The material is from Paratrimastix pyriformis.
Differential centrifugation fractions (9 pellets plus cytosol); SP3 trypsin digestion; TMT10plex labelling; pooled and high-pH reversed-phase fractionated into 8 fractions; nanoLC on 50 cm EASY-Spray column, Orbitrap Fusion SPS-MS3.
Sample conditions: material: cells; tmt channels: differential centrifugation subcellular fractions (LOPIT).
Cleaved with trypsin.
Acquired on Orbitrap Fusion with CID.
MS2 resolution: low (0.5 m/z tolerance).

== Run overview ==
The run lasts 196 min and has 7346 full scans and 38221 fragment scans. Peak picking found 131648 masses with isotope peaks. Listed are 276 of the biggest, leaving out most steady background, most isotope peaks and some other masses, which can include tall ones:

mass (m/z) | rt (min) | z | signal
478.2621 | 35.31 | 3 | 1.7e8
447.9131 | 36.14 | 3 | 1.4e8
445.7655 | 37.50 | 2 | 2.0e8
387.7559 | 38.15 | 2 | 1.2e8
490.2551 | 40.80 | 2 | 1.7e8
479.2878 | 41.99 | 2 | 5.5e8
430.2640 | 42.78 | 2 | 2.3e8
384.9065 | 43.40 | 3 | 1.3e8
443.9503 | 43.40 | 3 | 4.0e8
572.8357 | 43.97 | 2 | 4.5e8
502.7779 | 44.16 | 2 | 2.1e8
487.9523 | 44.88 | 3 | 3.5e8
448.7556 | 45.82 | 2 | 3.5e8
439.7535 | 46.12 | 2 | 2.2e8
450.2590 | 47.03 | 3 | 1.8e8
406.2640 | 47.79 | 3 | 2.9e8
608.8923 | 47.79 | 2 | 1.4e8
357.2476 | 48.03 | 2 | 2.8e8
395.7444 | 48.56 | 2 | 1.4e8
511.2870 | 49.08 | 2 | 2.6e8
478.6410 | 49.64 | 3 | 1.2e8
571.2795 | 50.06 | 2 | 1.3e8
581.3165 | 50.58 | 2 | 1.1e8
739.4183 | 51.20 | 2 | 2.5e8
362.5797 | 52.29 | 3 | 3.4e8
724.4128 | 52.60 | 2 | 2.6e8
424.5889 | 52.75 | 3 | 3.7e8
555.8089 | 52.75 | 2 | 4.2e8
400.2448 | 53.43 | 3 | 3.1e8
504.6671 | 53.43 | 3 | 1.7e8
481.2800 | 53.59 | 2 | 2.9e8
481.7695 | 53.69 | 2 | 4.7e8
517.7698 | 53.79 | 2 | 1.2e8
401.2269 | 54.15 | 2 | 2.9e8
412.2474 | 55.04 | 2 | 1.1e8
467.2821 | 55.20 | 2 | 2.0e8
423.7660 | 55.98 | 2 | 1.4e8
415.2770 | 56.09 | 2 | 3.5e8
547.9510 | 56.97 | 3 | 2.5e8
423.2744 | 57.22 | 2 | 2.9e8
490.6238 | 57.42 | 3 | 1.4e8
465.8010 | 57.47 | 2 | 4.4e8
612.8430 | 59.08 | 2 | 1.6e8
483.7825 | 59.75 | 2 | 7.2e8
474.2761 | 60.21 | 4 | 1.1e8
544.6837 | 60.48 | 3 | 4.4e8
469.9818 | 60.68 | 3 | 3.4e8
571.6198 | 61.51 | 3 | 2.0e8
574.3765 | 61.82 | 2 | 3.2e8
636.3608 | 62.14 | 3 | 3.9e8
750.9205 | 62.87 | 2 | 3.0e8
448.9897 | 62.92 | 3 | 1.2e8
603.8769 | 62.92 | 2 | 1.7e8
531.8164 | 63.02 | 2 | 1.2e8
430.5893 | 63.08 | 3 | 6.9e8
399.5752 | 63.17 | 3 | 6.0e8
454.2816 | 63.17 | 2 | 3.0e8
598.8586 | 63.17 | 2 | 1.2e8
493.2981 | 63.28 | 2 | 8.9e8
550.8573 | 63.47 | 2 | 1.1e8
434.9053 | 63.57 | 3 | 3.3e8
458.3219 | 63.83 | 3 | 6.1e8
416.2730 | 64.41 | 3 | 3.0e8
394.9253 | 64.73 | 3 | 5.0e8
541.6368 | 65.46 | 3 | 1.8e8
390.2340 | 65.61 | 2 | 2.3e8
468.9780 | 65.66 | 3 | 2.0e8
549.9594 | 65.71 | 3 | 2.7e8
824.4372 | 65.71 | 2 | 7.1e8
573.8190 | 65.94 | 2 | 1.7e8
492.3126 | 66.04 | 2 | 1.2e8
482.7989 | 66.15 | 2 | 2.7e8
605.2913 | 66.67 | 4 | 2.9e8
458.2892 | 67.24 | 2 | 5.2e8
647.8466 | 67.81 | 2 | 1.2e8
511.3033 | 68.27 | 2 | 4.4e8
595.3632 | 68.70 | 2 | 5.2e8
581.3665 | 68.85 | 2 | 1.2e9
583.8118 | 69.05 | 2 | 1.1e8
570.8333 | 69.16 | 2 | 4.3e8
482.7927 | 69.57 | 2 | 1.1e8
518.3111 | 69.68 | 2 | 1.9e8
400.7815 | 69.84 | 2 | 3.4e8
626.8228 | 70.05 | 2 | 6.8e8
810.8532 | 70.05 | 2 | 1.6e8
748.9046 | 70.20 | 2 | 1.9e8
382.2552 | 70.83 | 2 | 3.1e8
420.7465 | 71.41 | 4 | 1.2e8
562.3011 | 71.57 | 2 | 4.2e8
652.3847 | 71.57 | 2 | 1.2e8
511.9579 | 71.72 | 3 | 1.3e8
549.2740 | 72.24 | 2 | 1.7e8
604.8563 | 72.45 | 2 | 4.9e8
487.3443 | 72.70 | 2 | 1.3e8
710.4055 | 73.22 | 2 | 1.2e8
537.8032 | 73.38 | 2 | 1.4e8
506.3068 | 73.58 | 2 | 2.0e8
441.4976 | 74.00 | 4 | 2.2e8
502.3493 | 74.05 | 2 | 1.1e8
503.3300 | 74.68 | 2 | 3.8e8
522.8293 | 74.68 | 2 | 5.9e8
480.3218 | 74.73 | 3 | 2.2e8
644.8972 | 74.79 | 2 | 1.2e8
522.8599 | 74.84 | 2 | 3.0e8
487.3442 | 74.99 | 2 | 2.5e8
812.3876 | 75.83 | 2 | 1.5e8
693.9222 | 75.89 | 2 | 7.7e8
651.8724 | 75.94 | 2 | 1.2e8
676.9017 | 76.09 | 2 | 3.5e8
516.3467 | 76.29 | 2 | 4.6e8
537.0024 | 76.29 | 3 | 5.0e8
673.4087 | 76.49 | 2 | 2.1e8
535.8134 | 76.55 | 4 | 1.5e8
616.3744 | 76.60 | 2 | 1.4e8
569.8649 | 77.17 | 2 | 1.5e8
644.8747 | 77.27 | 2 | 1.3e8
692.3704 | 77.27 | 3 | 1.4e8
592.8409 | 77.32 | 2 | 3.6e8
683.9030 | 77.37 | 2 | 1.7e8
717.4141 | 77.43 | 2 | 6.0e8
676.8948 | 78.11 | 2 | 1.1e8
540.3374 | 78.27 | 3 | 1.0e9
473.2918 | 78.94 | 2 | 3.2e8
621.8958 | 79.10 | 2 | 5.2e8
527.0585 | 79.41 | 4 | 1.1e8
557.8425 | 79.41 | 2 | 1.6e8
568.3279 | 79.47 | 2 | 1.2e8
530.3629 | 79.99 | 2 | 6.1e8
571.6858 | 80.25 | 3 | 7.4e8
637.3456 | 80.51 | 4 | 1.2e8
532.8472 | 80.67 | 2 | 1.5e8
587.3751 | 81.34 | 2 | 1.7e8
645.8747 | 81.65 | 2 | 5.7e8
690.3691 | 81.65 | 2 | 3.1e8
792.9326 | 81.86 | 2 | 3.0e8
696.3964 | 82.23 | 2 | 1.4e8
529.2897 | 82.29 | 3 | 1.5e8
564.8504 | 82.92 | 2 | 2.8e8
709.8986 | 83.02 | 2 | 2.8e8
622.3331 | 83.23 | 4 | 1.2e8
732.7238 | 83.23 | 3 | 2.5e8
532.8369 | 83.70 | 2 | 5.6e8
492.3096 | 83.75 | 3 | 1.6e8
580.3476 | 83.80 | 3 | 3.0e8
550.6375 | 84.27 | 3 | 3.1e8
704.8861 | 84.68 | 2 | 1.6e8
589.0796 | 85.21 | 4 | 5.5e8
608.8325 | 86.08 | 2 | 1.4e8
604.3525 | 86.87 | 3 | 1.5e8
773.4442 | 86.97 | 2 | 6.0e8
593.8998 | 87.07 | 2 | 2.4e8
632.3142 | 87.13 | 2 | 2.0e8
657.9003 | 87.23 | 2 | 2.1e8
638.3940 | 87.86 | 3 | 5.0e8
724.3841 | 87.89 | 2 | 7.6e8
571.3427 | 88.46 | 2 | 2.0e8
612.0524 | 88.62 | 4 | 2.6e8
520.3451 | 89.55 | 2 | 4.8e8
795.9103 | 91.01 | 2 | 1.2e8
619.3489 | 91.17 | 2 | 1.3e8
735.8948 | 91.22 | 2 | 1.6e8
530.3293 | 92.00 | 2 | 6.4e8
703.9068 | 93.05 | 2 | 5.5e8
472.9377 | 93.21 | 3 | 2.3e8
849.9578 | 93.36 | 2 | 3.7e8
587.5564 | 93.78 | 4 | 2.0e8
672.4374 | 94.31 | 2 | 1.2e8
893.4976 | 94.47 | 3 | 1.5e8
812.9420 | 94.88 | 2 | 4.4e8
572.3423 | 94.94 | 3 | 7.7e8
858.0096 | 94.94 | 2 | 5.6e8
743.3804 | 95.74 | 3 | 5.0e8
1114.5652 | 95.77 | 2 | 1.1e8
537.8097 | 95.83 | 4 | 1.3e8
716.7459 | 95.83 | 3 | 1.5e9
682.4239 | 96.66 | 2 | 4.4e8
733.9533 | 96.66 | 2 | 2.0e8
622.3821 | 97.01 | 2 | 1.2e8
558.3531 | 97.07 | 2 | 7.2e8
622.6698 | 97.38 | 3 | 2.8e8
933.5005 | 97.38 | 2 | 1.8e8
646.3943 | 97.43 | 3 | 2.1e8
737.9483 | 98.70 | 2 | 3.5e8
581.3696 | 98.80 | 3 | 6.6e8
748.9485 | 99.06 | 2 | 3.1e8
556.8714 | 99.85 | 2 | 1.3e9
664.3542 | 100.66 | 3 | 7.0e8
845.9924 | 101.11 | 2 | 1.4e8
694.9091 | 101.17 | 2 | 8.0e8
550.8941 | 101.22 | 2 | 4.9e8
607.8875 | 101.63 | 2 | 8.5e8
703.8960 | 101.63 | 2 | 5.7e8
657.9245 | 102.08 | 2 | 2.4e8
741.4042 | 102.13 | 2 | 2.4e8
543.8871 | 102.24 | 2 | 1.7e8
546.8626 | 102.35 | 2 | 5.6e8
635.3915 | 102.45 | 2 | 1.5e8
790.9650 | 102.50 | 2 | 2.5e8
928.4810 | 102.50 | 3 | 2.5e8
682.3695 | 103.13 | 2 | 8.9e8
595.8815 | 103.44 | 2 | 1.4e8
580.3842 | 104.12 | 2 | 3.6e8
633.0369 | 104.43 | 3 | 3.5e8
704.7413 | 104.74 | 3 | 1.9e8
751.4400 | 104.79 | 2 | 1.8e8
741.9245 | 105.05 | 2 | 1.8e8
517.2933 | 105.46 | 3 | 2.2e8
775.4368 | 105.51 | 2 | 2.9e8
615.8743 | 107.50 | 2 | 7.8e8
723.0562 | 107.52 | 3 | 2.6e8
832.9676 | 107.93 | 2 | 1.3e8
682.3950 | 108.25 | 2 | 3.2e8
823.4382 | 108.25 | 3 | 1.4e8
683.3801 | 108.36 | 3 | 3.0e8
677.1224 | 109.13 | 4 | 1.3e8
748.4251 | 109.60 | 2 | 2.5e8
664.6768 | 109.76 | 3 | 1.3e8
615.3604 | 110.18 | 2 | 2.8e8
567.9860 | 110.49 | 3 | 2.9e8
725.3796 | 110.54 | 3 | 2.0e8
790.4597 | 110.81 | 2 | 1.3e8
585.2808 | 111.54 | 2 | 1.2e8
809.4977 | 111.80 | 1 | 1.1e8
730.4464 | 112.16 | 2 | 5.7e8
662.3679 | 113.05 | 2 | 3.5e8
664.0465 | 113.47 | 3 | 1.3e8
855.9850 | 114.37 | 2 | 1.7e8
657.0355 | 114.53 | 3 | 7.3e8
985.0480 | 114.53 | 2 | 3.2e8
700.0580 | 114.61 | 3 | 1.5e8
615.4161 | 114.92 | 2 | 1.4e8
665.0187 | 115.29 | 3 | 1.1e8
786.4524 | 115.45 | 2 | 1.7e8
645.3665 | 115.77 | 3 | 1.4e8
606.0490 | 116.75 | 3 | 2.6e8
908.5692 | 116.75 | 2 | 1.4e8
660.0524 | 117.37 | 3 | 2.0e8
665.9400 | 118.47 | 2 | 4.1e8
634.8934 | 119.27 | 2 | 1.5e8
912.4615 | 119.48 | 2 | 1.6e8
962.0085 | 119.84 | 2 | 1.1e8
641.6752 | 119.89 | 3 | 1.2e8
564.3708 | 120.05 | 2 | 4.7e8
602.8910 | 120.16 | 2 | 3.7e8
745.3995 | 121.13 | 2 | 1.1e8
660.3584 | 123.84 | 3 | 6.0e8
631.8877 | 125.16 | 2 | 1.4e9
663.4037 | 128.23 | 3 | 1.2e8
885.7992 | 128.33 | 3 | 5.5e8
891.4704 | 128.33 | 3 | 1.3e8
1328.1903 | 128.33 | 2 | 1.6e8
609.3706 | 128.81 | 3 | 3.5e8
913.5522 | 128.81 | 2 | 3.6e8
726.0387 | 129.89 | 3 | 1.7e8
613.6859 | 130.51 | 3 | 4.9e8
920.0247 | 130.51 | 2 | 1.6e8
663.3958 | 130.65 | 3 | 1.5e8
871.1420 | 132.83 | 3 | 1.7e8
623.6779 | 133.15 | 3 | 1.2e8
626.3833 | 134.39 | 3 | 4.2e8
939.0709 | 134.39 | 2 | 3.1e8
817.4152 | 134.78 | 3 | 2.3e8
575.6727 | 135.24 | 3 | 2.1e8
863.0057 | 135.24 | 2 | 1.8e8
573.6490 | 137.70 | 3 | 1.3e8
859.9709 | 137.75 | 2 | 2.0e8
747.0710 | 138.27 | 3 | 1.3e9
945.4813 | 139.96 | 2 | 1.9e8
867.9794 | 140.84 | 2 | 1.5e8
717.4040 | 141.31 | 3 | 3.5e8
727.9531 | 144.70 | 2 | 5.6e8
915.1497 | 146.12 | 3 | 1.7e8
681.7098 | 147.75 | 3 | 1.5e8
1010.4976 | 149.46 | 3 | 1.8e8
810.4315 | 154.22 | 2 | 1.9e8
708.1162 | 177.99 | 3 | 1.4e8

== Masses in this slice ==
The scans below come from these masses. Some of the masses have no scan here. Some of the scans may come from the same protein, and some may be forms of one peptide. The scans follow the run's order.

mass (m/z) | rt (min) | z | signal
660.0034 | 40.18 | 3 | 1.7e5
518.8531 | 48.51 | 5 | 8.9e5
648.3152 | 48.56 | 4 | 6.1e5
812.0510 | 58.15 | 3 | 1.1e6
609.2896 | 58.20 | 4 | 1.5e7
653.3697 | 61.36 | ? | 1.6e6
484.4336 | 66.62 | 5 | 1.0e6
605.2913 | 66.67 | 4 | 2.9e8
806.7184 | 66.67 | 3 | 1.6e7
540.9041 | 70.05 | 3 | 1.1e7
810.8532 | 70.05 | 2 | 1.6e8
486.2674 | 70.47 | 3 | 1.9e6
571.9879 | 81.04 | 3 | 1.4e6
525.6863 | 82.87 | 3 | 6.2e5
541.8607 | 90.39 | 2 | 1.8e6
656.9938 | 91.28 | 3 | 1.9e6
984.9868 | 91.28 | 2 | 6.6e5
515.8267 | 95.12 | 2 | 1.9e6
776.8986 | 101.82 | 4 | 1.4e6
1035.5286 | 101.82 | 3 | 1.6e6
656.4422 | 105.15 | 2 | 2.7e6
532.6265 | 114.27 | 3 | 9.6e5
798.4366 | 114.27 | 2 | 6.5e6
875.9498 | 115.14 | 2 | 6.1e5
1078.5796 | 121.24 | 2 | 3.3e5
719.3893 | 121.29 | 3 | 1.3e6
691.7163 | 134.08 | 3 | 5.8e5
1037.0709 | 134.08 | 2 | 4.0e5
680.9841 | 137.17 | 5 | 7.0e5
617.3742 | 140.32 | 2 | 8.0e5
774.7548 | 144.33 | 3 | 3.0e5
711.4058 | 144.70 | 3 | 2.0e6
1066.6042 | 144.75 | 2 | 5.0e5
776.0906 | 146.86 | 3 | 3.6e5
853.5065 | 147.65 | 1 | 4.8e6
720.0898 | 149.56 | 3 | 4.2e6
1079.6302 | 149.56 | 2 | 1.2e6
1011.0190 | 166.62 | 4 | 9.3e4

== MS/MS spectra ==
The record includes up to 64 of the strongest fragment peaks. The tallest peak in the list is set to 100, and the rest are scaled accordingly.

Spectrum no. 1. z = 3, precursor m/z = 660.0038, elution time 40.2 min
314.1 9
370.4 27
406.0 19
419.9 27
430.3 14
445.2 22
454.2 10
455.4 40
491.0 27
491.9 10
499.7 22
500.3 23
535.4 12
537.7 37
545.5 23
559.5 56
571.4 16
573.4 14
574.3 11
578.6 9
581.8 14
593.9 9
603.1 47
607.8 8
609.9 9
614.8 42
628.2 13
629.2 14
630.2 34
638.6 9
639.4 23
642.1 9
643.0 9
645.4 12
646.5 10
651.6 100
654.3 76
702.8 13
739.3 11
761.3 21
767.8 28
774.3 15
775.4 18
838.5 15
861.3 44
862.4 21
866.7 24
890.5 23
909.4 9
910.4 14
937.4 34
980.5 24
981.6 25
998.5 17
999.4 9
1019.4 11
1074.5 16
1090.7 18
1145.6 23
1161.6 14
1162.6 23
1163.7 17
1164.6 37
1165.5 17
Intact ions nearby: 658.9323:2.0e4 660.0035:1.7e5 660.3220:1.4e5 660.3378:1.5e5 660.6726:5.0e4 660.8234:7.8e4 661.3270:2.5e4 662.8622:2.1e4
Peak assignments: 370.4: b5^2, 419.9: b6^2, 445.2: y4, 454.2: a2, 455.4: b7^2, 499.7: y9^2 or y15^3, 535.4: y10^2, 545.5: y16^3, 559.5: b9^2 or b15^3, 593.9: b10-H2O^2, 603.1: b10^2, 628.2: y6-NH3, 645.4: y6, 654.3: p-H2O^3, 702.8: b12^2, 739.3: b5, 774.3: y7, 838.5: b6 or b15^2, 861.3: y8, 862.4: y8+i, 909.4: b7, 980.5: b8, 998.5: y9, 999.4: y9+i
Proposed sequence: [TMT6plex]-DHSGLVAAHSEAEAAQR
Confidence in the match: almost certain
Protein: Uncharacterized protein (PAPYR_5656, A0ABQ8UJS7)

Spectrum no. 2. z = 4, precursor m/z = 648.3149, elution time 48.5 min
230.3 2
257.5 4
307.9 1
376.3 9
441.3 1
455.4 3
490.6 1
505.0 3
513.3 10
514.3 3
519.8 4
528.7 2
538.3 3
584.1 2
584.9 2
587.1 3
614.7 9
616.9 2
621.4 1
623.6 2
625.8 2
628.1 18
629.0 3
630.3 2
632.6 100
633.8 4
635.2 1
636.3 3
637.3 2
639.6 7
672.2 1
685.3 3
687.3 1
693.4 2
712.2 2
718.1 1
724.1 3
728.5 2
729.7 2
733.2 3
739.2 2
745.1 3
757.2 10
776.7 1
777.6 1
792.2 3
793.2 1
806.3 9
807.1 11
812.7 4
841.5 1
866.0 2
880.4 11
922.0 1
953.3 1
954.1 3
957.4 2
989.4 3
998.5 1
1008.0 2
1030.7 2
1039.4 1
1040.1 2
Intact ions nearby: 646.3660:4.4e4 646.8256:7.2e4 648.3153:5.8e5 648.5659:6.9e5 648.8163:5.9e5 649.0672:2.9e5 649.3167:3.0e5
Peak assignments: 376.3: y1, 455.4: b5^2, 513.3: y2, 514.3: y2+i, 519.8: b6^2, 632.6: y10^2, 757.2: b11^2, 806.3: b12^2, 880.4: b13^2
Proposed sequence: [TMT6plex]-REC[Carbamidomethyl]PHEEC[Carbamidomethyl]GAGVFM[Oxidation]ATHK[TMT6plex]
Confidence in the match: almost certain
Protein: 40S ribosomal protein S27a (PAPYR_4558, A0ABQ8UM12)

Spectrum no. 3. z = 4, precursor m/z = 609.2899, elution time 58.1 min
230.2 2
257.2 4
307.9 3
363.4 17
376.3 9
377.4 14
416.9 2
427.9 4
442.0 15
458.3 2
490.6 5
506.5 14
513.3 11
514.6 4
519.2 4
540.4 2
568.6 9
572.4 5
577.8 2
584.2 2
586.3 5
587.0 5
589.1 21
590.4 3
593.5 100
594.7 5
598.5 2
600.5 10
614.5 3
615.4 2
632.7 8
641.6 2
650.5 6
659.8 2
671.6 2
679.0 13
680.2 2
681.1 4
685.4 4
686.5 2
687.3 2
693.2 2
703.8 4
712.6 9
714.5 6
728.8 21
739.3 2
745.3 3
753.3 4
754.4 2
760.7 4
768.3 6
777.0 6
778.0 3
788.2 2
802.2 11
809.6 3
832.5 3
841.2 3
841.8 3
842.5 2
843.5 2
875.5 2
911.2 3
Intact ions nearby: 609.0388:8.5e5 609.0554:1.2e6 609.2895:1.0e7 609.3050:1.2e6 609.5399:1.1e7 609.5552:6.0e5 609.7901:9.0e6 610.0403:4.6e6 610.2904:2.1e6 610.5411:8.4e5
Relative to scan 2, this peptide measures about 156.10 Da lighter. Shared peaks include scan 2's y1, y2 and y10^2. Shifted by that mass, divided by the ion's charge: that scan's b5^2 to 377.4 (b4^2 here), b6^2 to 442.0 (b5^2 here), b11^2 to 679.0 (b10^2 here), b13^2 to 802.2 (b12^2 here).
Peak assignments: 376.3: y1, 377.4: b4^2, 442.0: b5^2, 506.5: b6^2, 513.3: y2, 519.2: b2, 568.6: y8^2, 614.5: y3, 615.4: y3+i, 632.7: y10^2, 679.0: b10^2, 685.4: y4, 686.5: y4+i, 712.6: y11^2, 753.3: b4, 754.4: b4+i, 777.0: y12^2, 802.2: b12^2, 875.5: b13^2
Proposed sequence: [TMT6plex]-EC[Carbamidomethyl]PHEEC[Carbamidomethyl]GAGVFM[Oxidation]ATHK[TMT6plex]
Confidence in the match: almost certain
Protein: 40S ribosomal protein S27a (PAPYR_4558, A0ABQ8UM12)

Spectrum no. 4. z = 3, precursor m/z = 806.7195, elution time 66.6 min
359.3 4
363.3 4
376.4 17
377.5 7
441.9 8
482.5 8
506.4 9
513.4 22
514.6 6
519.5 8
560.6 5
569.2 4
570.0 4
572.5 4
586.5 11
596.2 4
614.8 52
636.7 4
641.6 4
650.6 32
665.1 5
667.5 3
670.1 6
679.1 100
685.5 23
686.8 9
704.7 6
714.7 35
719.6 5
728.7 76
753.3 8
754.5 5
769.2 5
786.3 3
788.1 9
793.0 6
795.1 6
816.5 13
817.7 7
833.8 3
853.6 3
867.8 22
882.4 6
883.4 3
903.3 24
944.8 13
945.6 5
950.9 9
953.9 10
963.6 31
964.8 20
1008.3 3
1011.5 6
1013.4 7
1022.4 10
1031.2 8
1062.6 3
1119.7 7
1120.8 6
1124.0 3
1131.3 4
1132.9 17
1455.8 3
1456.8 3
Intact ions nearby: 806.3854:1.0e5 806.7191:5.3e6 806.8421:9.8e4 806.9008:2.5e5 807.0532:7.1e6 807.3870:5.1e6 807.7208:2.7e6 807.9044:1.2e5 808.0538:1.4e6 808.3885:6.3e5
Against scan 3, the neutral mass is about 15.99 Da lighter. Shared peaks include scan 3's b2, b4, b5^2, b6^2, b10^2, y1, y2 and y4. Moved by the same mass, divided by the ion's charge: that scan's b13^2 to 867.8, y8^2 to 560.6.
Peak assignments: 376.4: y1, 441.9: b5^2, 506.4: b6^2, 513.4: y2, 514.6: y2+i, 519.5: b2, 560.6: y8^2, 586.5: b7^2, 614.8: b8^2, 650.6: b9^2, 667.5: y4-H2O, 679.1: b10^2, 685.5: y4, 728.7: b11^2, 753.3: b4, 754.5: b4+i, 816.5: y5, 817.7: y5+i, 867.8: b13^2, 882.4: b5, 883.4: b5+i, 903.3: b14^2, 950.9: y15^2, 953.9: b15^2, 963.6: y6, 1011.5: b6, 1022.4: b16^2, 1062.6: y7, 1119.7: y8, 1120.8: y8+i, 1455.8: b11, 1456.8: b11+i
Proposed sequence: [TMT6plex]-EC[Carbamidomethyl]PHEEC[Carbamidomethyl]GAGVFMATHK[TMT6plex]
Confidence in the match: almost certain
Protein: 40S ribosomal protein S27a (PAPYR_4558, A0ABQ8UM12)

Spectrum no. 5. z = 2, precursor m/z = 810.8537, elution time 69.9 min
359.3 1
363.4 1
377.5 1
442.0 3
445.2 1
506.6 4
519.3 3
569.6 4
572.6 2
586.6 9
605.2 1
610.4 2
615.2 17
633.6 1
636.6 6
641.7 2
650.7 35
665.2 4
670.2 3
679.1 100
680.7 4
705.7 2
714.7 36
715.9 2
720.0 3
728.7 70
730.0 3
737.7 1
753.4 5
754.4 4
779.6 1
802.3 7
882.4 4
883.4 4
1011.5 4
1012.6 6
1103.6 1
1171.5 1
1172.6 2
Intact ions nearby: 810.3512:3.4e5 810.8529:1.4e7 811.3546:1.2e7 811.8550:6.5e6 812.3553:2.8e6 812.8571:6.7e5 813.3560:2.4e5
Compared with scan 4, the neutral mass is about 797.44 Da lighter. Shared peaks include scan 4's b4, b5, b6, b7^2, b8^2, b9^2, b10^2 and b11^2.
Peak assignments: 519.3: b2, 586.6: b7^2, 615.2: b8^2, 650.7: b9^2, 679.1: b10^2, 728.7: b11^2, 753.4: b4, 882.4: b5, 1011.5: b6, 1171.5: b7
Proposed sequence: [TMT6plex]-EC[Carbamidomethyl]PHEEC[Carbamidomethyl]GAGVF
Confidence in the match: almost certain
Protein: 40S ribosomal protein S27a (PAPYR_4558, A0ABQ8UM12)

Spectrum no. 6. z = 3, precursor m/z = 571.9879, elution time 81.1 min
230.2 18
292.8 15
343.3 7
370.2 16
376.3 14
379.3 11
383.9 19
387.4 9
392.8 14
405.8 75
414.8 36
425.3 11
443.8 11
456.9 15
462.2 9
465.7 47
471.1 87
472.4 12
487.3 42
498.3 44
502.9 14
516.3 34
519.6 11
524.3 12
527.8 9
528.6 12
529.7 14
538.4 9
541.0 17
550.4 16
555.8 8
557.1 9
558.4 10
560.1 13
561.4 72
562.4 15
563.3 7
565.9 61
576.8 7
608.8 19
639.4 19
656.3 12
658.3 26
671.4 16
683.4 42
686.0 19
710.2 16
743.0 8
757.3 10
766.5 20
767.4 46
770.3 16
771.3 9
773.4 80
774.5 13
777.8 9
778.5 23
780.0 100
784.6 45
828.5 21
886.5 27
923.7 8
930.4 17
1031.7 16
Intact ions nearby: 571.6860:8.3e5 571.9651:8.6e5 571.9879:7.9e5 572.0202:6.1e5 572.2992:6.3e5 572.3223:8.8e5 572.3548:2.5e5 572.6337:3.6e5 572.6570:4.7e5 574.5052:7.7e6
Peak assignments: 425.3: y3, 465.7: y8^2, 487.3: b3, 502.9: b8^2, 516.3: y9^2, 524.3: y4, 538.4: b9^2, 639.4: y5, 683.4: b5, 710.2: y6, 766.5: b6-H2O, 767.4: y7, 770.3: b13^2, 930.4: y8, 1031.7: y9
Proposed sequence: [TMT6plex]-ASVPVTYGADVHLR
Confidence in the match: almost certain
Protein: Inositol 1 (PAPYR_211, A0ABQ8UZI5)

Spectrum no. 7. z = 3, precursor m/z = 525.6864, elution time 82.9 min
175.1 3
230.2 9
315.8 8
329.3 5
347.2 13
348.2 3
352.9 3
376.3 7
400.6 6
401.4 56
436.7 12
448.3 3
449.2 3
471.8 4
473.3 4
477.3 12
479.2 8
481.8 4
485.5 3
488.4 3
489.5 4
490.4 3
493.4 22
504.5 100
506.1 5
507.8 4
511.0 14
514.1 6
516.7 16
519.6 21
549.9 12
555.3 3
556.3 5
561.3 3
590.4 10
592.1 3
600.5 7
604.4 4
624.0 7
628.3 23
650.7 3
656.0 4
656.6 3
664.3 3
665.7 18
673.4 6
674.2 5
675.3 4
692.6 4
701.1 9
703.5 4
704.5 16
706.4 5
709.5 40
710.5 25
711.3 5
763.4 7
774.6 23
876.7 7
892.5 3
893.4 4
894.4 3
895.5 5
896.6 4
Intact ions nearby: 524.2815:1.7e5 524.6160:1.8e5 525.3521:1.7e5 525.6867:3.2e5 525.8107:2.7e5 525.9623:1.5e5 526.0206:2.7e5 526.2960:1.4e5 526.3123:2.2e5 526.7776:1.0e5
Peak assignments: 329.3: b1, 376.3: y1, 401.4: b3^2, 477.3: y2, 493.4: b5^2, 549.9: b6^2, 590.4: y3, 600.5: b7^2, 624.0: y7^2, 703.5: y4, 774.6: y5
Proposed sequence: [TMT6plex]-VK[TMT6plex]DALLTK[TMT6plex]
Confidence in the match: almost certain
Protein: CCA tRNA nucleotidyltransferase (PAPYR_3789, A0ABQ8UP47)

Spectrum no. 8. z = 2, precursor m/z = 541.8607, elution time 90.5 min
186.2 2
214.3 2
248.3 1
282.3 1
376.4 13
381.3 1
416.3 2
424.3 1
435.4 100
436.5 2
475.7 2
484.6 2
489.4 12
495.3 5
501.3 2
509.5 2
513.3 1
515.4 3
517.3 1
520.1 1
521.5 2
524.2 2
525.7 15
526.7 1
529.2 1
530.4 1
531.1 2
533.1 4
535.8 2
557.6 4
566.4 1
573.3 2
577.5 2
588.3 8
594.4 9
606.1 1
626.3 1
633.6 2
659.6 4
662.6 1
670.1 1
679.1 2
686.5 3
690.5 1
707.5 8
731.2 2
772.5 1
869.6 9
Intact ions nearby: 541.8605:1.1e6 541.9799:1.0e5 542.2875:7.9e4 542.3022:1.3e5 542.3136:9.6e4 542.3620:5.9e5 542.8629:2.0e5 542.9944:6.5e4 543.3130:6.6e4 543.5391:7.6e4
Peak assignments: 186.2: a2, 376.4: y1, 435.4: y6^2, 489.4: y2, 495.3: b5, 533.1: p-H2O^2, 594.4: b6, 659.6: y4, 707.5: b7, 869.6: y6
Proposed sequence: NVPLAVLK[TMT6plex]
Confidence in the match: almost certain
Protein: 40S ribosomal protein S27a (PAPYR_4558, A0ABQ8UM12)

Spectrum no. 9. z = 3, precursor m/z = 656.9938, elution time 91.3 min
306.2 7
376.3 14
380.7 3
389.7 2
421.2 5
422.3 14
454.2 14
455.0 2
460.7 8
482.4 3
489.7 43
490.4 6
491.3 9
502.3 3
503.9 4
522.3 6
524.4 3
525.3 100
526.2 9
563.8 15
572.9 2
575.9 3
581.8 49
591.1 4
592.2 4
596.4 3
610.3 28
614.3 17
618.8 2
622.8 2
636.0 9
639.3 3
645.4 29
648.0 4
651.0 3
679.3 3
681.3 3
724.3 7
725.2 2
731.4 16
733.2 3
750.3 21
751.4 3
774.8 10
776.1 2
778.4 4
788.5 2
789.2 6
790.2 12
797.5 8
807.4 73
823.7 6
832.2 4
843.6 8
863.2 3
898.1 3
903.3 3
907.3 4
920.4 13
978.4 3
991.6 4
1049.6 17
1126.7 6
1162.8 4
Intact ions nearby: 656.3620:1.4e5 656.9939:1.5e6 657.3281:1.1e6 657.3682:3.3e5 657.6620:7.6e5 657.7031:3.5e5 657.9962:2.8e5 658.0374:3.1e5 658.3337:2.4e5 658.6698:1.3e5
Peak assignments: 306.2: y2, 421.2: y3, 454.2: b6^2, 460.7: y8^2, 489.7: b7^2, 522.3: y4, 525.3: b8^2, 581.8: b9^2, 596.4: y11^2, 610.3: b10^2, 750.3: y6, 751.4: y6+i, 774.8: b13^2, 778.4: b5, 790.2: y7-NH3, 807.4: y7, 898.1: b15^2, 920.4: y8, 978.4: b7, 991.6: y9, 1049.6: b8, 1162.8: b9
Proposed sequence: [TMT6plex]-QYASVEAAIGNNTDMR
Confidence in the match: almost certain
Protein: Substrate of the Dot/Icm secretion system (PAPYR_10111, A0ABQ8U6Q5)

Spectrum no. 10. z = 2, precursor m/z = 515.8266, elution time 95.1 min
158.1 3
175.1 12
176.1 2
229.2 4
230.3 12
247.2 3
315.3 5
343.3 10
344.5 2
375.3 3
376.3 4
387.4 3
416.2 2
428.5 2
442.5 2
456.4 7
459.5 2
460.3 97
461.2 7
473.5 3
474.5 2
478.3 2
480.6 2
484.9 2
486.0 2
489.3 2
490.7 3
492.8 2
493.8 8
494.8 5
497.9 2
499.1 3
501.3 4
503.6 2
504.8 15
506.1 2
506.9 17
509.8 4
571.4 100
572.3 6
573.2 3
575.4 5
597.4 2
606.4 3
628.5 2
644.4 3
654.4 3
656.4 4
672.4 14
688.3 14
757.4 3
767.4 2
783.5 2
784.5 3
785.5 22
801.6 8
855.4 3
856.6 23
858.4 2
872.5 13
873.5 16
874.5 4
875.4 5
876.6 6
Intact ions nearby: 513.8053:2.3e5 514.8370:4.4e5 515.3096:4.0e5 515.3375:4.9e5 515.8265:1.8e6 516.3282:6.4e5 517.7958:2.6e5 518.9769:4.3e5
Peak assignments: 158.1: y1-NH3, 175.1: y1, 229.2: y2-NH3, 315.3: a1, 343.3: b1, 456.4: b2, 460.3: y4, 461.2: y4+i, 506.9: p-H2O^2, 571.4: b3, 572.3: b3+i, 575.4: y5, 644.4: a4, 654.4: b4-H2O, 672.4: b4, 688.3: y6, 785.5: b5, 856.6: b6
Proposed sequence: [TMT6plex]-LLDTLAR
Confidence in the match: highly likely
Protein: Inositol 1 (PAPYR_211, A0ABQ8UZI5)

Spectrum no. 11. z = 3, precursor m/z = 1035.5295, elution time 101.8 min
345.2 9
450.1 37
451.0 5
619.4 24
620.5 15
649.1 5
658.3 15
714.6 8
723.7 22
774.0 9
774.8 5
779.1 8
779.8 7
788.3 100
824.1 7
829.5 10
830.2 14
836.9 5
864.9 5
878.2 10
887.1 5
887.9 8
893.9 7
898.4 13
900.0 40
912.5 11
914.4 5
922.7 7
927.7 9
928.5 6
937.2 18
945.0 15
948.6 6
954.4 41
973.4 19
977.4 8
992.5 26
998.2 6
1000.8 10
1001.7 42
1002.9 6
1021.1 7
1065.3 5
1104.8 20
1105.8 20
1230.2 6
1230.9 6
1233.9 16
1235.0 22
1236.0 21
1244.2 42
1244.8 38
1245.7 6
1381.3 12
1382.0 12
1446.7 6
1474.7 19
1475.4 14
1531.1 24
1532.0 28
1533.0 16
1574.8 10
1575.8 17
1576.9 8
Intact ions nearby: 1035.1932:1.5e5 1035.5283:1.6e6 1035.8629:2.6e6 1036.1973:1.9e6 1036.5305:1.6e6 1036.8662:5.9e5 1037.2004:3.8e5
Peak assignments: 345.2: b1, 450.1: b6^2, 619.4: y6, 723.7: b11^2, 779.1: b12-H2O^2, 788.3: b12^2, 836.9: b13^2, 878.2: b14-H2O^2, 898.4: b6, 927.7: b15-H2O^2, 1065.3: b18^2, 1104.8: y9, 1233.9: y10, 1235.0: b19-H2O^2, 1531.1: y13, 1532.0: y13+i, 1574.8: b12
Proposed sequence: [TMT6plex]-DANRPDSNQSMEPTVEAGK[TMT6plex]PLYGGL
Confidence in the match: highly likely
Protein: Transmembrane protein (PAPYR_5524, A0ABQ8UHP5)

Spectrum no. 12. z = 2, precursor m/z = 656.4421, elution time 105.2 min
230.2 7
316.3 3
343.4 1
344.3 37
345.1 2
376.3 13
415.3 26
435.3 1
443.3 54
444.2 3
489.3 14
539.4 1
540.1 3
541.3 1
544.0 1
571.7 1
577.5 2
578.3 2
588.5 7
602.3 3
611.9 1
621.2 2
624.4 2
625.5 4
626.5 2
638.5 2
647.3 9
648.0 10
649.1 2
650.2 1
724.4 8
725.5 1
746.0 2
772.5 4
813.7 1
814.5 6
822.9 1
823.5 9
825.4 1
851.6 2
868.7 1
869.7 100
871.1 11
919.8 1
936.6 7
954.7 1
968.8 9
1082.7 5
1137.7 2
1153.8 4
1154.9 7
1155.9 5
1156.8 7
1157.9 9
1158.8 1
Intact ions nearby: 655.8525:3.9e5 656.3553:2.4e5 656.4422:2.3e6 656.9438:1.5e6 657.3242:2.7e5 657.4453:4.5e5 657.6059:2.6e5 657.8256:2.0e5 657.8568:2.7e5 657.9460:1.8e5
Relative to scan 8, the neutral mass is about 229.16 Da heavier. Recurring here: that scan's y1, y2 and y6. Shifted by that mass: that scan's b5 to 724.4, b6 to 823.5, b7 to 936.6.
Peak assignments: 316.3: a1, 344.3: b1, 376.3: y1, 415.3: a2, 443.3: b2, 444.2: b2+i, 489.3: y2, 588.5: y3, 625.5: a4, 647.3: p-H2O^2, 724.4: b5, 725.5: b5+i, 772.5: y5, 823.5: b6, 869.7: y6, 936.6: b7, 968.8: y7
Proposed sequence: [TMT6plex]-NVPLAVLK[TMT6plex]
Confidence in the match: almost certain
Protein: 40S ribosomal protein S27a (PAPYR_4558, A0ABQ8UM12)

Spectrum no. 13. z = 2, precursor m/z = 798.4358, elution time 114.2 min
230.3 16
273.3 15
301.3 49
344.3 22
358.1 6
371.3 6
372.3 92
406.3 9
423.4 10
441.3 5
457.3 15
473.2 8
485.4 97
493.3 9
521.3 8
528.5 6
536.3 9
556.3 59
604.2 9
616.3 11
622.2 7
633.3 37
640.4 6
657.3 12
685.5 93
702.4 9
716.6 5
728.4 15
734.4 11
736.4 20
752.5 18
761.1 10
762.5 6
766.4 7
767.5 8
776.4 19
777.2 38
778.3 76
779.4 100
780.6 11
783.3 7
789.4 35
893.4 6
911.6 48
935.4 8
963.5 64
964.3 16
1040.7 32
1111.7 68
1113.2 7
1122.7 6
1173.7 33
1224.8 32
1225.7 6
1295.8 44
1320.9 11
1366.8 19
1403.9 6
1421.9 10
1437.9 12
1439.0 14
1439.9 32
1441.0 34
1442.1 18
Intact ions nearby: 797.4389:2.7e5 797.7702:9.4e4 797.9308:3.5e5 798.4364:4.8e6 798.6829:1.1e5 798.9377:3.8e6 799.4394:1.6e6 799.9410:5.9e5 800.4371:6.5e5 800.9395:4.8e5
Peak assignments: 273.3: a1, 301.3: b1, 344.3: a2, 372.3: b2, 406.3: y3-NH3, 423.4: y3, 457.3: a3, 485.4: b3, 528.5: a4, 536.3: y4, 556.3: b4 or y9^2, 616.3: y5-NH3, 633.3: y5, 657.3: a5, 685.5: b5, 789.4: p-H2O^2, 893.4: y7-H2O, 911.6: y7, 963.5: b7, 964.3: b7+i, 1040.7: y8, 1111.7: y9, 1173.7: b9, 1224.8: y10, 1225.7: y10+i, 1295.8: y11, 1320.9: b10, 1403.9: b11-H2O, 1421.9: b11
Proposed sequence: [TMT6plex]-AALAEDYPLFTR
Confidence in the match: almost certain
Protein: Substrate of the Dot/Icm secretion system (PAPYR_10111, A0ABQ8U6Q5)

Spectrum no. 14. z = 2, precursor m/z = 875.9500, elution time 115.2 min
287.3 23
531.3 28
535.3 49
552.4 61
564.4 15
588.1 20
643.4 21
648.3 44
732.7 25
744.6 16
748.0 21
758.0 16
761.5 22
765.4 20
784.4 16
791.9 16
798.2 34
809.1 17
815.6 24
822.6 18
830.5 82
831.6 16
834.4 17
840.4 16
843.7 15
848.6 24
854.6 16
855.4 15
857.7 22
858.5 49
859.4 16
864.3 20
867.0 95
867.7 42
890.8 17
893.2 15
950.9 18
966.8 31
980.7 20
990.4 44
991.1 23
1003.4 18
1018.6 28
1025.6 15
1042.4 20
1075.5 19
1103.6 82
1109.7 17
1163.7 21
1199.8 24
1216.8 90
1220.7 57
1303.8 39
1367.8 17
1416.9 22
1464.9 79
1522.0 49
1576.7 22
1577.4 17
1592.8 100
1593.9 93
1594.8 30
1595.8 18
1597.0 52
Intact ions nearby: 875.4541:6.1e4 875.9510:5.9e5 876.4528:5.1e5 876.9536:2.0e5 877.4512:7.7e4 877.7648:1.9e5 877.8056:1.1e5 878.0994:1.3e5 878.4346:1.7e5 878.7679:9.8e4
Peak assignments: 287.3: b1, 531.3: b3, 535.3: y4, 648.3: y5, 761.5: y6, 858.5: b6-H2O or y7-NH3, 867.0: p-H2O^2, 990.4: b7, 1003.4: y8, 1103.6: b8, 1163.7: y9, 1199.8: b9-NH3, 1216.8: b9, 1220.7: y10, 1303.8: b10, 1367.8: y11, 1416.9: b11, 1464.9: y12, 1576.7: b12
Proposed sequence: [TMT6plex]-GPFGC[Carbamidomethyl]QNLLSLC[Carbamidomethyl]R
Confidence in the match: almost certain
Protein: Inositol 1 (PAPYR_211, A0ABQ8UZI5)

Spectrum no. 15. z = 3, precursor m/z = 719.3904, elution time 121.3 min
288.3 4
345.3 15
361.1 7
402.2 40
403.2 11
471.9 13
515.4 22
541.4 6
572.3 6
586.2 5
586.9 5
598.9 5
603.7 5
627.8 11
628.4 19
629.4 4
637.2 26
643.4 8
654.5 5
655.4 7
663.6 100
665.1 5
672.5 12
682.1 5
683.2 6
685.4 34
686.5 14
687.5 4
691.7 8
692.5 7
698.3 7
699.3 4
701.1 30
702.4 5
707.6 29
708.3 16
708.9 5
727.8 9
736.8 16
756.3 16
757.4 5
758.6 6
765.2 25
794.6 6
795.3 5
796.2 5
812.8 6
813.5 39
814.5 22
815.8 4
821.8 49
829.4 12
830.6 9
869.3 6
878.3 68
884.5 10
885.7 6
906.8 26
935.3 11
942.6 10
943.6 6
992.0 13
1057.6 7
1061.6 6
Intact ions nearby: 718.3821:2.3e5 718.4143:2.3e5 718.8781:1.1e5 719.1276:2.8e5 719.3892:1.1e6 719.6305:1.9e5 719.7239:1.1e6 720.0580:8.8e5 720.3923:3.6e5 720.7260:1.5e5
Peak assignments: 288.3: y2, 345.3: y3 or b1, 402.2: y4, 403.2: y4+i, 471.9: b7^2, 515.4: y5, 572.3: b3, 627.8: b11-H2O^2, 628.4: y6, 629.4: y6+i, 637.2: b11^2, 643.4: b4, 663.6: b12-H2O^2, 672.5: b12^2, 685.4: y7, 686.5: y7+i, 701.1: b13^2, 736.8: b14^2, 765.2: b15^2, 813.5: y9, 814.5: y9+i, 821.8: b16^2, 829.4: b6, 878.3: b17^2, 884.5: y10, 885.7: y10+i, 906.8: y20^2 or b18^2, 935.3: b19^2, 942.6: b7, 943.6: b7+i, 992.0: b20^2, 1057.6: b8
Proposed sequence: [TMT6plex]-DVQAADIDGGTAGAGLLGGLR
Confidence in the match: almost certain
Protein: Inositol 1 (PAPYR_211, A0ABQ8UZI5)

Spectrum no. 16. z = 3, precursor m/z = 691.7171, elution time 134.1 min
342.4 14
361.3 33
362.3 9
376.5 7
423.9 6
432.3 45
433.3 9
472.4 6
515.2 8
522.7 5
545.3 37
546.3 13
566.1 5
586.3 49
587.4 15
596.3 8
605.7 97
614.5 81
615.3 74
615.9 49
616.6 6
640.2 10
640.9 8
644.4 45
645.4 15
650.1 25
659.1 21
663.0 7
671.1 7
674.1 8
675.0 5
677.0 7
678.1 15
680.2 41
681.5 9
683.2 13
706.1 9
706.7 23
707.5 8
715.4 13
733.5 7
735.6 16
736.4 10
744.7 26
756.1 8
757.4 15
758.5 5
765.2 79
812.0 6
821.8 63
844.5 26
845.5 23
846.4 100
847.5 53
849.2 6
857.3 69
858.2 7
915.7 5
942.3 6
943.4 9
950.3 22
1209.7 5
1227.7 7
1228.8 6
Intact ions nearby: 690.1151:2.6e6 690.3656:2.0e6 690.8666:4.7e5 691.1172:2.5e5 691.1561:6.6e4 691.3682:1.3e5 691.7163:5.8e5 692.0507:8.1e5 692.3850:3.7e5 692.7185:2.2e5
Peak assignments: 342.4: b5^2, 361.3: y2, 362.3: y2+i, 432.3: y3, 433.3: y3+i, 522.7: b8^2, 545.3: y4, 546.3: y4+i, 586.3: b4, 587.4: b4+i, 614.5: y11^2, 644.4: y5, 645.4: y5+i, 659.1: b11^2, 715.4: b12^2, 735.6: y13-H2O^2, 744.7: y13^2, 756.1: b13-H2O^2, 757.4: y6, 758.5: y6+i, 765.2: b13^2, 821.8: b14^2, 844.5: y7, 846.4: b6, 847.5: b6+i, 857.3: b15^2, 943.4: b7, 950.3: b16^2, 1209.7: y11-H2O, 1227.7: y11, 1228.8: y11+i
Proposed sequence: [TMT6plex]-ADVAPYPTNASLVLAWR
Confidence in the match: almost certain
Protein: Inositol 1 (PAPYR_211, A0ABQ8UZI5)

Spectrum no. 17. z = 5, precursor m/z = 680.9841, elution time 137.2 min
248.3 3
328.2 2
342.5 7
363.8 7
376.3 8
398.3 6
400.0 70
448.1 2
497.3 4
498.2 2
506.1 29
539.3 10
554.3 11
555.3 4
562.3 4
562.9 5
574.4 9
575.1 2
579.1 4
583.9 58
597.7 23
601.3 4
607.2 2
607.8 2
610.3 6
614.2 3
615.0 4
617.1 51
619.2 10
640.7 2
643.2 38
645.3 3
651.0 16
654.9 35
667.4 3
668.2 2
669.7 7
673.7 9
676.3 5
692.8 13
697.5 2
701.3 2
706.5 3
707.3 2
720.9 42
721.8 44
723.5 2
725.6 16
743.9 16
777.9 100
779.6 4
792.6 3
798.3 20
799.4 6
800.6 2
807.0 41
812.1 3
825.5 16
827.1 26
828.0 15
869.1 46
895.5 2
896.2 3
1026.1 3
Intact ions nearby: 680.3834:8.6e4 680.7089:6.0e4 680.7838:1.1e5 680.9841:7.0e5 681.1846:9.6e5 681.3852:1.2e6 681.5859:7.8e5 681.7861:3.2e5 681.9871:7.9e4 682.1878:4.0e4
Peak assignments: none
Proposed sequence: no peptide assigned

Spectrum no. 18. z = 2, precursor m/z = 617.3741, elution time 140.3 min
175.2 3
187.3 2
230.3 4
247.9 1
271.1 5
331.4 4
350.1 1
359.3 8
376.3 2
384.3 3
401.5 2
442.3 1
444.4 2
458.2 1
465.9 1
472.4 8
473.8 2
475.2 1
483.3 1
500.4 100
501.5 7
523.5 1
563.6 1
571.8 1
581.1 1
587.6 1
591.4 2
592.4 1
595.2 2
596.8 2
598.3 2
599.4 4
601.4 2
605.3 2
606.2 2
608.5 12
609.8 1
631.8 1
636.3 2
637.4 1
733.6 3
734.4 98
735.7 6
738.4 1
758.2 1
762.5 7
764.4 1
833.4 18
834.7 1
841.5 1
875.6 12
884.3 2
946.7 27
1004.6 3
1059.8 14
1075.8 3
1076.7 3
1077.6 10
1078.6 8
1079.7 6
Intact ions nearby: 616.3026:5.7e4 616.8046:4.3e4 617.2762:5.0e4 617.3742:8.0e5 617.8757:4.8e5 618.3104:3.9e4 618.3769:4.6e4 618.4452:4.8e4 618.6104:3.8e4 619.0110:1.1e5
Peak assignments: 175.2: y1, 271.1: y2-NH3, 331.4: a1, 359.3: b1, 384.3: y3-NH3, 472.4: b2, 500.4: y4, 501.5: y4+i, 608.5: p-H2O^2, 734.4: b4, 762.5: y6, 833.4: b5, 875.6: y7, 946.7: b6, 1059.8: b7
Proposed sequence: [TMT6plex]-ELFDVLLR
Confidence in the match: almost certain
Protein: CCA tRNA nucleotidyltransferase (PAPYR_3789, A0ABQ8UP47)

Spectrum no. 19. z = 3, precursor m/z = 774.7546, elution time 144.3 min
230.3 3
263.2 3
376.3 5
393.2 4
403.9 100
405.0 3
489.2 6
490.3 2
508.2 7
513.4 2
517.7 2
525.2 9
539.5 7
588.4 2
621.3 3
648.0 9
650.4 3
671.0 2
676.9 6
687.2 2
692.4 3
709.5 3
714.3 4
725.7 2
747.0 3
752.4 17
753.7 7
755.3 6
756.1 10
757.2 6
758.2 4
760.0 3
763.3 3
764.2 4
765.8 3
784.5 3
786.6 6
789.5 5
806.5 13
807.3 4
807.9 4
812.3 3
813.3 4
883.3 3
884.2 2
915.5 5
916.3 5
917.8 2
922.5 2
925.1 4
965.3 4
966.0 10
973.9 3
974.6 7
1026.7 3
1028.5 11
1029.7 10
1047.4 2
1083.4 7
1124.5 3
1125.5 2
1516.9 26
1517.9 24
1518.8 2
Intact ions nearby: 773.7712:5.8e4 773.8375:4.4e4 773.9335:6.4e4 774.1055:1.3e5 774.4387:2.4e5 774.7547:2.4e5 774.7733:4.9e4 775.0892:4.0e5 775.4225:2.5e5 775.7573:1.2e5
Peak assignments: 263.2: y4^2, 393.2: b1, 403.9: y7^2, 517.7: y9^2, 525.2: y4, 648.0: y11^2, 709.5: y6, 752.4: b4, 789.5: y7-NH3, 806.5: y7, 915.5: b5, 1028.5: b6, 1516.9: b10, 1517.9: b10+i
Proposed sequence: [TMT6plex]-YPFDYLPYLDPALPRPR
Confidence in the match: almost certain
Protein: Inositol 1 (PAPYR_211, A0ABQ8UZI5)

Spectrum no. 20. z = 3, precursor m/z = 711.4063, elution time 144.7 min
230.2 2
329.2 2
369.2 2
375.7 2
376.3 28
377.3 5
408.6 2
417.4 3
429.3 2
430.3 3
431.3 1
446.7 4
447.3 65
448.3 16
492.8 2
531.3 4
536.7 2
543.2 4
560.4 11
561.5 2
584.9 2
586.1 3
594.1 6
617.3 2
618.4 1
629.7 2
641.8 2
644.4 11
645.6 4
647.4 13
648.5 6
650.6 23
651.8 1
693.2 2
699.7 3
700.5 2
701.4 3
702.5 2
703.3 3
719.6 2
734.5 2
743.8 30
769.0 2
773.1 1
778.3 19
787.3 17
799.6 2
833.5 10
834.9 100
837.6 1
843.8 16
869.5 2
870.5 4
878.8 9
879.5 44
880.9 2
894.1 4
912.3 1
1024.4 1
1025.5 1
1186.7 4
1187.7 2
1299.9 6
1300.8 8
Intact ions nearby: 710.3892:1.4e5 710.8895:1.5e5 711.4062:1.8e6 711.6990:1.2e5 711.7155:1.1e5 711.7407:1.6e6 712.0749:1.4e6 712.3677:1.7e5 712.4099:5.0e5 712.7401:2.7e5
Peak assignments: 376.3: y1, 377.3: y1+i, 417.4: y5^2, 447.3: y2, 448.3: y2+i, 560.4: y3, 561.5: y3+i, 644.4: b4, 647.4: y4, 648.5: y4+i, 650.6: b11^2, 701.4: b5, 743.8: b12^2, 778.3: b13-H2O^2 or b13-NH3^2, 787.3: b13^2, 833.5: y5, 834.9: b14-H2O^2 or b14-NH3^2, 843.8: b14^2, 869.5: b7, 878.8: b15^2, 1186.7: b10, 1187.7: b10+i
Proposed sequence: [TMT6plex]-SLTLGPADSDIWSLAK[TMT6plex]
Confidence in the match: almost certain
Protein: Inositol 1 (PAPYR_211, A0ABQ8UZI5)

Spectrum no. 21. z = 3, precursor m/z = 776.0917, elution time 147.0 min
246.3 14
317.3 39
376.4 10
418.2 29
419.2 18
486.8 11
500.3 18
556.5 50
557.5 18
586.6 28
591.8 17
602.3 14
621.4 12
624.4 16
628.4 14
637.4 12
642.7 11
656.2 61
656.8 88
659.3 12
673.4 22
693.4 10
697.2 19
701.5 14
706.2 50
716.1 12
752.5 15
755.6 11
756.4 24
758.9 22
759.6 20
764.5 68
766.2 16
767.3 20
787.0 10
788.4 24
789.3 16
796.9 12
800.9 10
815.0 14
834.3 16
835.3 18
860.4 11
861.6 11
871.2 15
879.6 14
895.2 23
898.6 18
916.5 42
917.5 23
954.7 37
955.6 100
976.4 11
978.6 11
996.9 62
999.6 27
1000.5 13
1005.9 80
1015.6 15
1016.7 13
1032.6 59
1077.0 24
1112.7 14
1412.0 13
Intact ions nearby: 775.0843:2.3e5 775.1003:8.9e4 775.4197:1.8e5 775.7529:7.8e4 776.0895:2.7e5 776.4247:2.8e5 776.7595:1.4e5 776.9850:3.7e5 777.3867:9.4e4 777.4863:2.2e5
Peak assignments: 246.3: y2, 317.3: y3, 418.2: y4, 628.4: b4, 656.8: b10^2, 659.3: y6, 706.2: b11^2, 756.4: b5, 788.4: y7, 789.3: y7+i, 898.6: b14^2 or y8-H2O, 916.5: y8, 917.5: y8+i, 996.9: b16-H2O^2, 999.6: b7, 1000.5: b7+i, 1005.9: b16^2, 1015.6: y9, 1112.7: b8
Proposed sequence: [TMT6plex]-LGEVQNELQAVQEQLTAAR
Confidence in the match: almost certain
Protein: Uncharacterized protein (PAPYR_5656, A0ABQ8UJS7)

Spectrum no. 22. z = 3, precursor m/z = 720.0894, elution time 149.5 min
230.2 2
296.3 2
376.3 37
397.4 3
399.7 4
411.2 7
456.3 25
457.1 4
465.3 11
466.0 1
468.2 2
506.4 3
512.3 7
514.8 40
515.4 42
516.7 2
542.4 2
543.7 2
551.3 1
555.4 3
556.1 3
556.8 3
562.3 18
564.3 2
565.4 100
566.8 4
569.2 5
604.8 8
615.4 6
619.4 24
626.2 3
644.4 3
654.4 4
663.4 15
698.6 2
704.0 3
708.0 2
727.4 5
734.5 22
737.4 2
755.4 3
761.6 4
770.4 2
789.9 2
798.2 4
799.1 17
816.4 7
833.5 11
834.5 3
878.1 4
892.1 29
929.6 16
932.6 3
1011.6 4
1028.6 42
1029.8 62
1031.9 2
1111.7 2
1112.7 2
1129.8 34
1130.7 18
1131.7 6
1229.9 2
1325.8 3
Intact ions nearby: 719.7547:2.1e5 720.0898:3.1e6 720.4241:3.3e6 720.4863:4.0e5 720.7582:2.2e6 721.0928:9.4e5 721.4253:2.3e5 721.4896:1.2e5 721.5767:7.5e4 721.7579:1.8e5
Peak assignments: 376.3: y1, 465.3: b7^2, 514.8: b8^2, 562.3: y2, 565.4: b9^2, 604.8: b10-H2O^2, 615.4: y9^2, 619.4: y3, 644.4: b4, 654.4: b11-H2O^2, 704.0: b12-H2O^2, 734.5: y4, 761.6: b13-H2O^2, 799.1: b14^2, 833.5: y5, 834.5: y5+i, 892.1: b15^2, 929.6: b7, 932.6: y6, 1011.6: y7-H2O, 1028.6: b8, 1029.8: y7, 1111.7: b9-H2O, 1112.7: b9-H2O+i, 1129.8: b9, 1325.8: b11
Proposed sequence: [TMT6plex]-VSLDATLVTPVVDGWK[TMT6plex]
Confidence in the match: almost certain
Protein: DExH-box ATP-dependent RNA helicase DExH5 (PAPYR_2086, A0ABQ8UQR5)

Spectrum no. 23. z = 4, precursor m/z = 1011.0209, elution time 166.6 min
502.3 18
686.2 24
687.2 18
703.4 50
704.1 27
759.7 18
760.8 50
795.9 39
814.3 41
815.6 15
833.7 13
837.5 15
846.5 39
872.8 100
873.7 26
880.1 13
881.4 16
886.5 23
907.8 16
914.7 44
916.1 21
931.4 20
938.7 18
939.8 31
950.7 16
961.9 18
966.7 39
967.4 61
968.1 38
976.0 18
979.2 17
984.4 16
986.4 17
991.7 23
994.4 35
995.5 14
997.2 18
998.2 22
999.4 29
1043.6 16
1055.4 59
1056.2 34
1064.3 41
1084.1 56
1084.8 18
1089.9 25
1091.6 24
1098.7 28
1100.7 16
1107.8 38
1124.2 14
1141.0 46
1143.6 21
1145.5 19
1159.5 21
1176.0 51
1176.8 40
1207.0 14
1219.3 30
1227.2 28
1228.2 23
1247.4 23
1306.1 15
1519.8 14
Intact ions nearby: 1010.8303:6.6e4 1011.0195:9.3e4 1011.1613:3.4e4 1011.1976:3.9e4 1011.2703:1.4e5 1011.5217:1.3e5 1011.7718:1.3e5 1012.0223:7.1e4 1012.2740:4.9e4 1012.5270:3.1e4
Peak assignments: 502.3: y4, 686.2: y6, 814.3: y8, 914.7: y18^2, 994.4: b6, 995.5: b6+i, 999.4: y10-NH3, 1055.4: y21^2, 1091.6: b7, 1098.7: b18-H2O^2, 1107.8: b18^2, 1141.0: y23^2, 1176.0: y24^2
Proposed sequence: [TMT6plex]-VEMQYNPQWLATANGPLAPEATLTQAMAGAAIQAQR
Confidence in the match: highly likely
Protein: Inositol 1 (PAPYR_211, A0ABQ8UZI5)

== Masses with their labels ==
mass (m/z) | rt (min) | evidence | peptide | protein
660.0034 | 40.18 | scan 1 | [TMT6plex]-DHSGLVAAHSEAEAAQR | Uncharacterized protein (A0ABQ8UJS7)
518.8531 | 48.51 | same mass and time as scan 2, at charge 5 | [TMT6plex]-REC[Carbamidomethyl]PHEEC[Carbamidomethyl]GAGVFM[Oxidation]ATHK[TMT6plex] | 40S ribosomal protein S27a (A0ABQ8UM12)
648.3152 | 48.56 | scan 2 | [TMT6plex]-REC[Carbamidomethyl]PHEEC[Carbamidomethyl]GAGVFM[Oxidation]ATHK[TMT6plex] | 40S ribosomal protein S27a (A0ABQ8UM12)
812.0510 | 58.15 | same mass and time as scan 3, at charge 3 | [TMT6plex]-EC[Carbamidomethyl]PHEEC[Carbamidomethyl]GAGVFM[Oxidation]ATHK[TMT6plex] | 40S ribosomal protein S27a (A0ABQ8UM12)
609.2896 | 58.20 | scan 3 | [TMT6plex]-EC[Carbamidomethyl]PHEEC[Carbamidomethyl]GAGVFM[Oxidation]ATHK[TMT6plex] | 40S ribosomal protein S27a (A0ABQ8UM12)
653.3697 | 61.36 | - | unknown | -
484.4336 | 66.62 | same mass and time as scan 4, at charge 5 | [TMT6plex]-EC[Carbamidomethyl]PHEEC[Carbamidomethyl]GAGVFMATHK[TMT6plex] | 40S ribosomal protein S27a (A0ABQ8UM12)
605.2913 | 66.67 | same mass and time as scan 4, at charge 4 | [TMT6plex]-EC[Carbamidomethyl]PHEEC[Carbamidomethyl]GAGVFMATHK[TMT6plex] | 40S ribosomal protein S27a (A0ABQ8UM12)
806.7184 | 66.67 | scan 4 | [TMT6plex]-EC[Carbamidomethyl]PHEEC[Carbamidomethyl]GAGVFMATHK[TMT6plex] | 40S ribosomal protein S27a (A0ABQ8UM12)
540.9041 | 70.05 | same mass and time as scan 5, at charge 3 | [TMT6plex]-EC[Carbamidomethyl]PHEEC[Carbamidomethyl]GAGVF | 40S ribosomal protein S27a (A0ABQ8UM12)
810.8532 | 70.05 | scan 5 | [TMT6plex]-EC[Carbamidomethyl]PHEEC[Carbamidomethyl]GAGVF | 40S ribosomal protein S27a (A0ABQ8UM12)
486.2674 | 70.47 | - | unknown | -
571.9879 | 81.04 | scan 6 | [TMT6plex]-ASVPVTYGADVHLR | Inositol 1 (A0ABQ8UZI5)
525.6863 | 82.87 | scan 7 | [TMT6plex]-VK[TMT6plex]DALLTK[TMT6plex] | CCA tRNA nucleotidyltransferase (A0ABQ8UP47)
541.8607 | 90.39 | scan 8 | NVPLAVLK[TMT6plex] | 40S ribosomal protein S27a (A0ABQ8UM12)
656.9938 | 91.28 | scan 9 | [TMT6plex]-QYASVEAAIGNNTDMR | Substrate of the Dot/Icm secretion system (A0ABQ8U6Q5)
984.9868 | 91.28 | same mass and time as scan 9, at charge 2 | [TMT6plex]-QYASVEAAIGNNTDMR | Substrate of the Dot/Icm secretion system (A0ABQ8U6Q5)
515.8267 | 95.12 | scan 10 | [TMT6plex]-LLDTLAR | Inositol 1 (A0ABQ8UZI5)
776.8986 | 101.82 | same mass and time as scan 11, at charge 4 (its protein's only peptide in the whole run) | [TMT6plex]-DANRPDSNQSMEPTVEAGK[TMT6plex]PLYGGL | Transmembrane protein (A0ABQ8UHP5) (rests on one peptide)
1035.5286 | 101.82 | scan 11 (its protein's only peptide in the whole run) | [TMT6plex]-DANRPDSNQSMEPTVEAGK[TMT6plex]PLYGGL | Transmembrane protein (A0ABQ8UHP5) (rests on one peptide)
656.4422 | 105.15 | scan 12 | [TMT6plex]-NVPLAVLK[TMT6plex] | 40S ribosomal protein S27a (A0ABQ8UM12)
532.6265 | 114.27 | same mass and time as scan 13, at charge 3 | [TMT6plex]-AALAEDYPLFTR | Substrate of the Dot/Icm secretion system (A0ABQ8U6Q5)
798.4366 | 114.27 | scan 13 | [TMT6plex]-AALAEDYPLFTR | Substrate of the Dot/Icm secretion system (A0ABQ8U6Q5)
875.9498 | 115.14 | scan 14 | [TMT6plex]-GPFGC[Carbamidomethyl]QNLLSLC[Carbamidomethyl]R | Inositol 1 (A0ABQ8UZI5)
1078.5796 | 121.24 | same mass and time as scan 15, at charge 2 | [TMT6plex]-DVQAADIDGGTAGAGLLGGLR | Inositol 1 (A0ABQ8UZI5)
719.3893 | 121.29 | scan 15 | [TMT6plex]-DVQAADIDGGTAGAGLLGGLR | Inositol 1 (A0ABQ8UZI5)
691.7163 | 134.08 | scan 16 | [TMT6plex]-ADVAPYPTNASLVLAWR | Inositol 1 (A0ABQ8UZI5)
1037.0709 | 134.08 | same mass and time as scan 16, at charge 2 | [TMT6plex]-ADVAPYPTNASLVLAWR | Inositol 1 (A0ABQ8UZI5)
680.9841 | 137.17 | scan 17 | unknown | -
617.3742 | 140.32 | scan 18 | [TMT6plex]-ELFDVLLR | CCA tRNA nucleotidyltransferase (A0ABQ8UP47)
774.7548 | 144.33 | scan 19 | [TMT6plex]-YPFDYLPYLDPALPRPR | Inositol 1 (A0ABQ8UZI5)
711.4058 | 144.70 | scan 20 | [TMT6plex]-SLTLGPADSDIWSLAK[TMT6plex] | Inositol 1 (A0ABQ8UZI5)
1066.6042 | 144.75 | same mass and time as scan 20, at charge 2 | [TMT6plex]-SLTLGPADSDIWSLAK[TMT6plex] | Inositol 1 (A0ABQ8UZI5)
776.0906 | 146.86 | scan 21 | [TMT6plex]-LGEVQNELQAVQEQLTAAR | Uncharacterized protein (A0ABQ8UJS7)
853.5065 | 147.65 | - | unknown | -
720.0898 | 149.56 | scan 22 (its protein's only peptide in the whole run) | [TMT6plex]-VSLDATLVTPVVDGWK[TMT6plex] | DExH-box ATP-dependent RNA helicase DExH5 (A0ABQ8UQR5) (rests on one peptide)
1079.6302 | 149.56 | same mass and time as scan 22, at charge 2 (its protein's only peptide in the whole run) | [TMT6plex]-VSLDATLVTPVVDGWK[TMT6plex] | DExH-box ATP-dependent RNA helicase DExH5 (A0ABQ8UQR5) (rests on one peptide)
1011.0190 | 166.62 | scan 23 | [TMT6plex]-VEMQYNPQWLATANGPLAPEATLTQAMAGAAIQAQR | Inositol 1 (A0ABQ8UZI5)

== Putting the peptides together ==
- Scans 1 and 21: 2 peptides of Uncharacterized protein (PAPYR_5656, A0ABQ8UJS7). These scans cover residues 711-727 and 1093-1111 of its 1542 residues.
- Scans 2, 3, 4, 5, 8 and 12: 4 peptides of 40S ribosomal protein S27a (PAPYR_4558, A0ABQ8UM12). These scans cover residues 41-48 and 63-80 of its 102 residues.
- Scans 6, 10, 14, 15, 16, 19, 20 and 23: 8 peptides of Inositol 1 (PAPYR_211, A0ABQ8UZI5). These scans cover residues 51-64, 888-903, 1365-1377, 1875-1891, 2232-2238, 2836-2892 and 3346-3362 of its 3476 residues.
- Scans 7 and 18: 2 peptides of CCA tRNA nucleotidyltransferase (PAPYR_3789, A0ABQ8UP47). These scans cover residues 19-26 and 217-224 of its 527 residues.
- Scans 9 and 13: 2 peptides of Substrate of the Dot/Icm secretion system (PAPYR_10111, A0ABQ8U6Q5). These scans cover residues 37-48 and 414-429 of its 450 residues.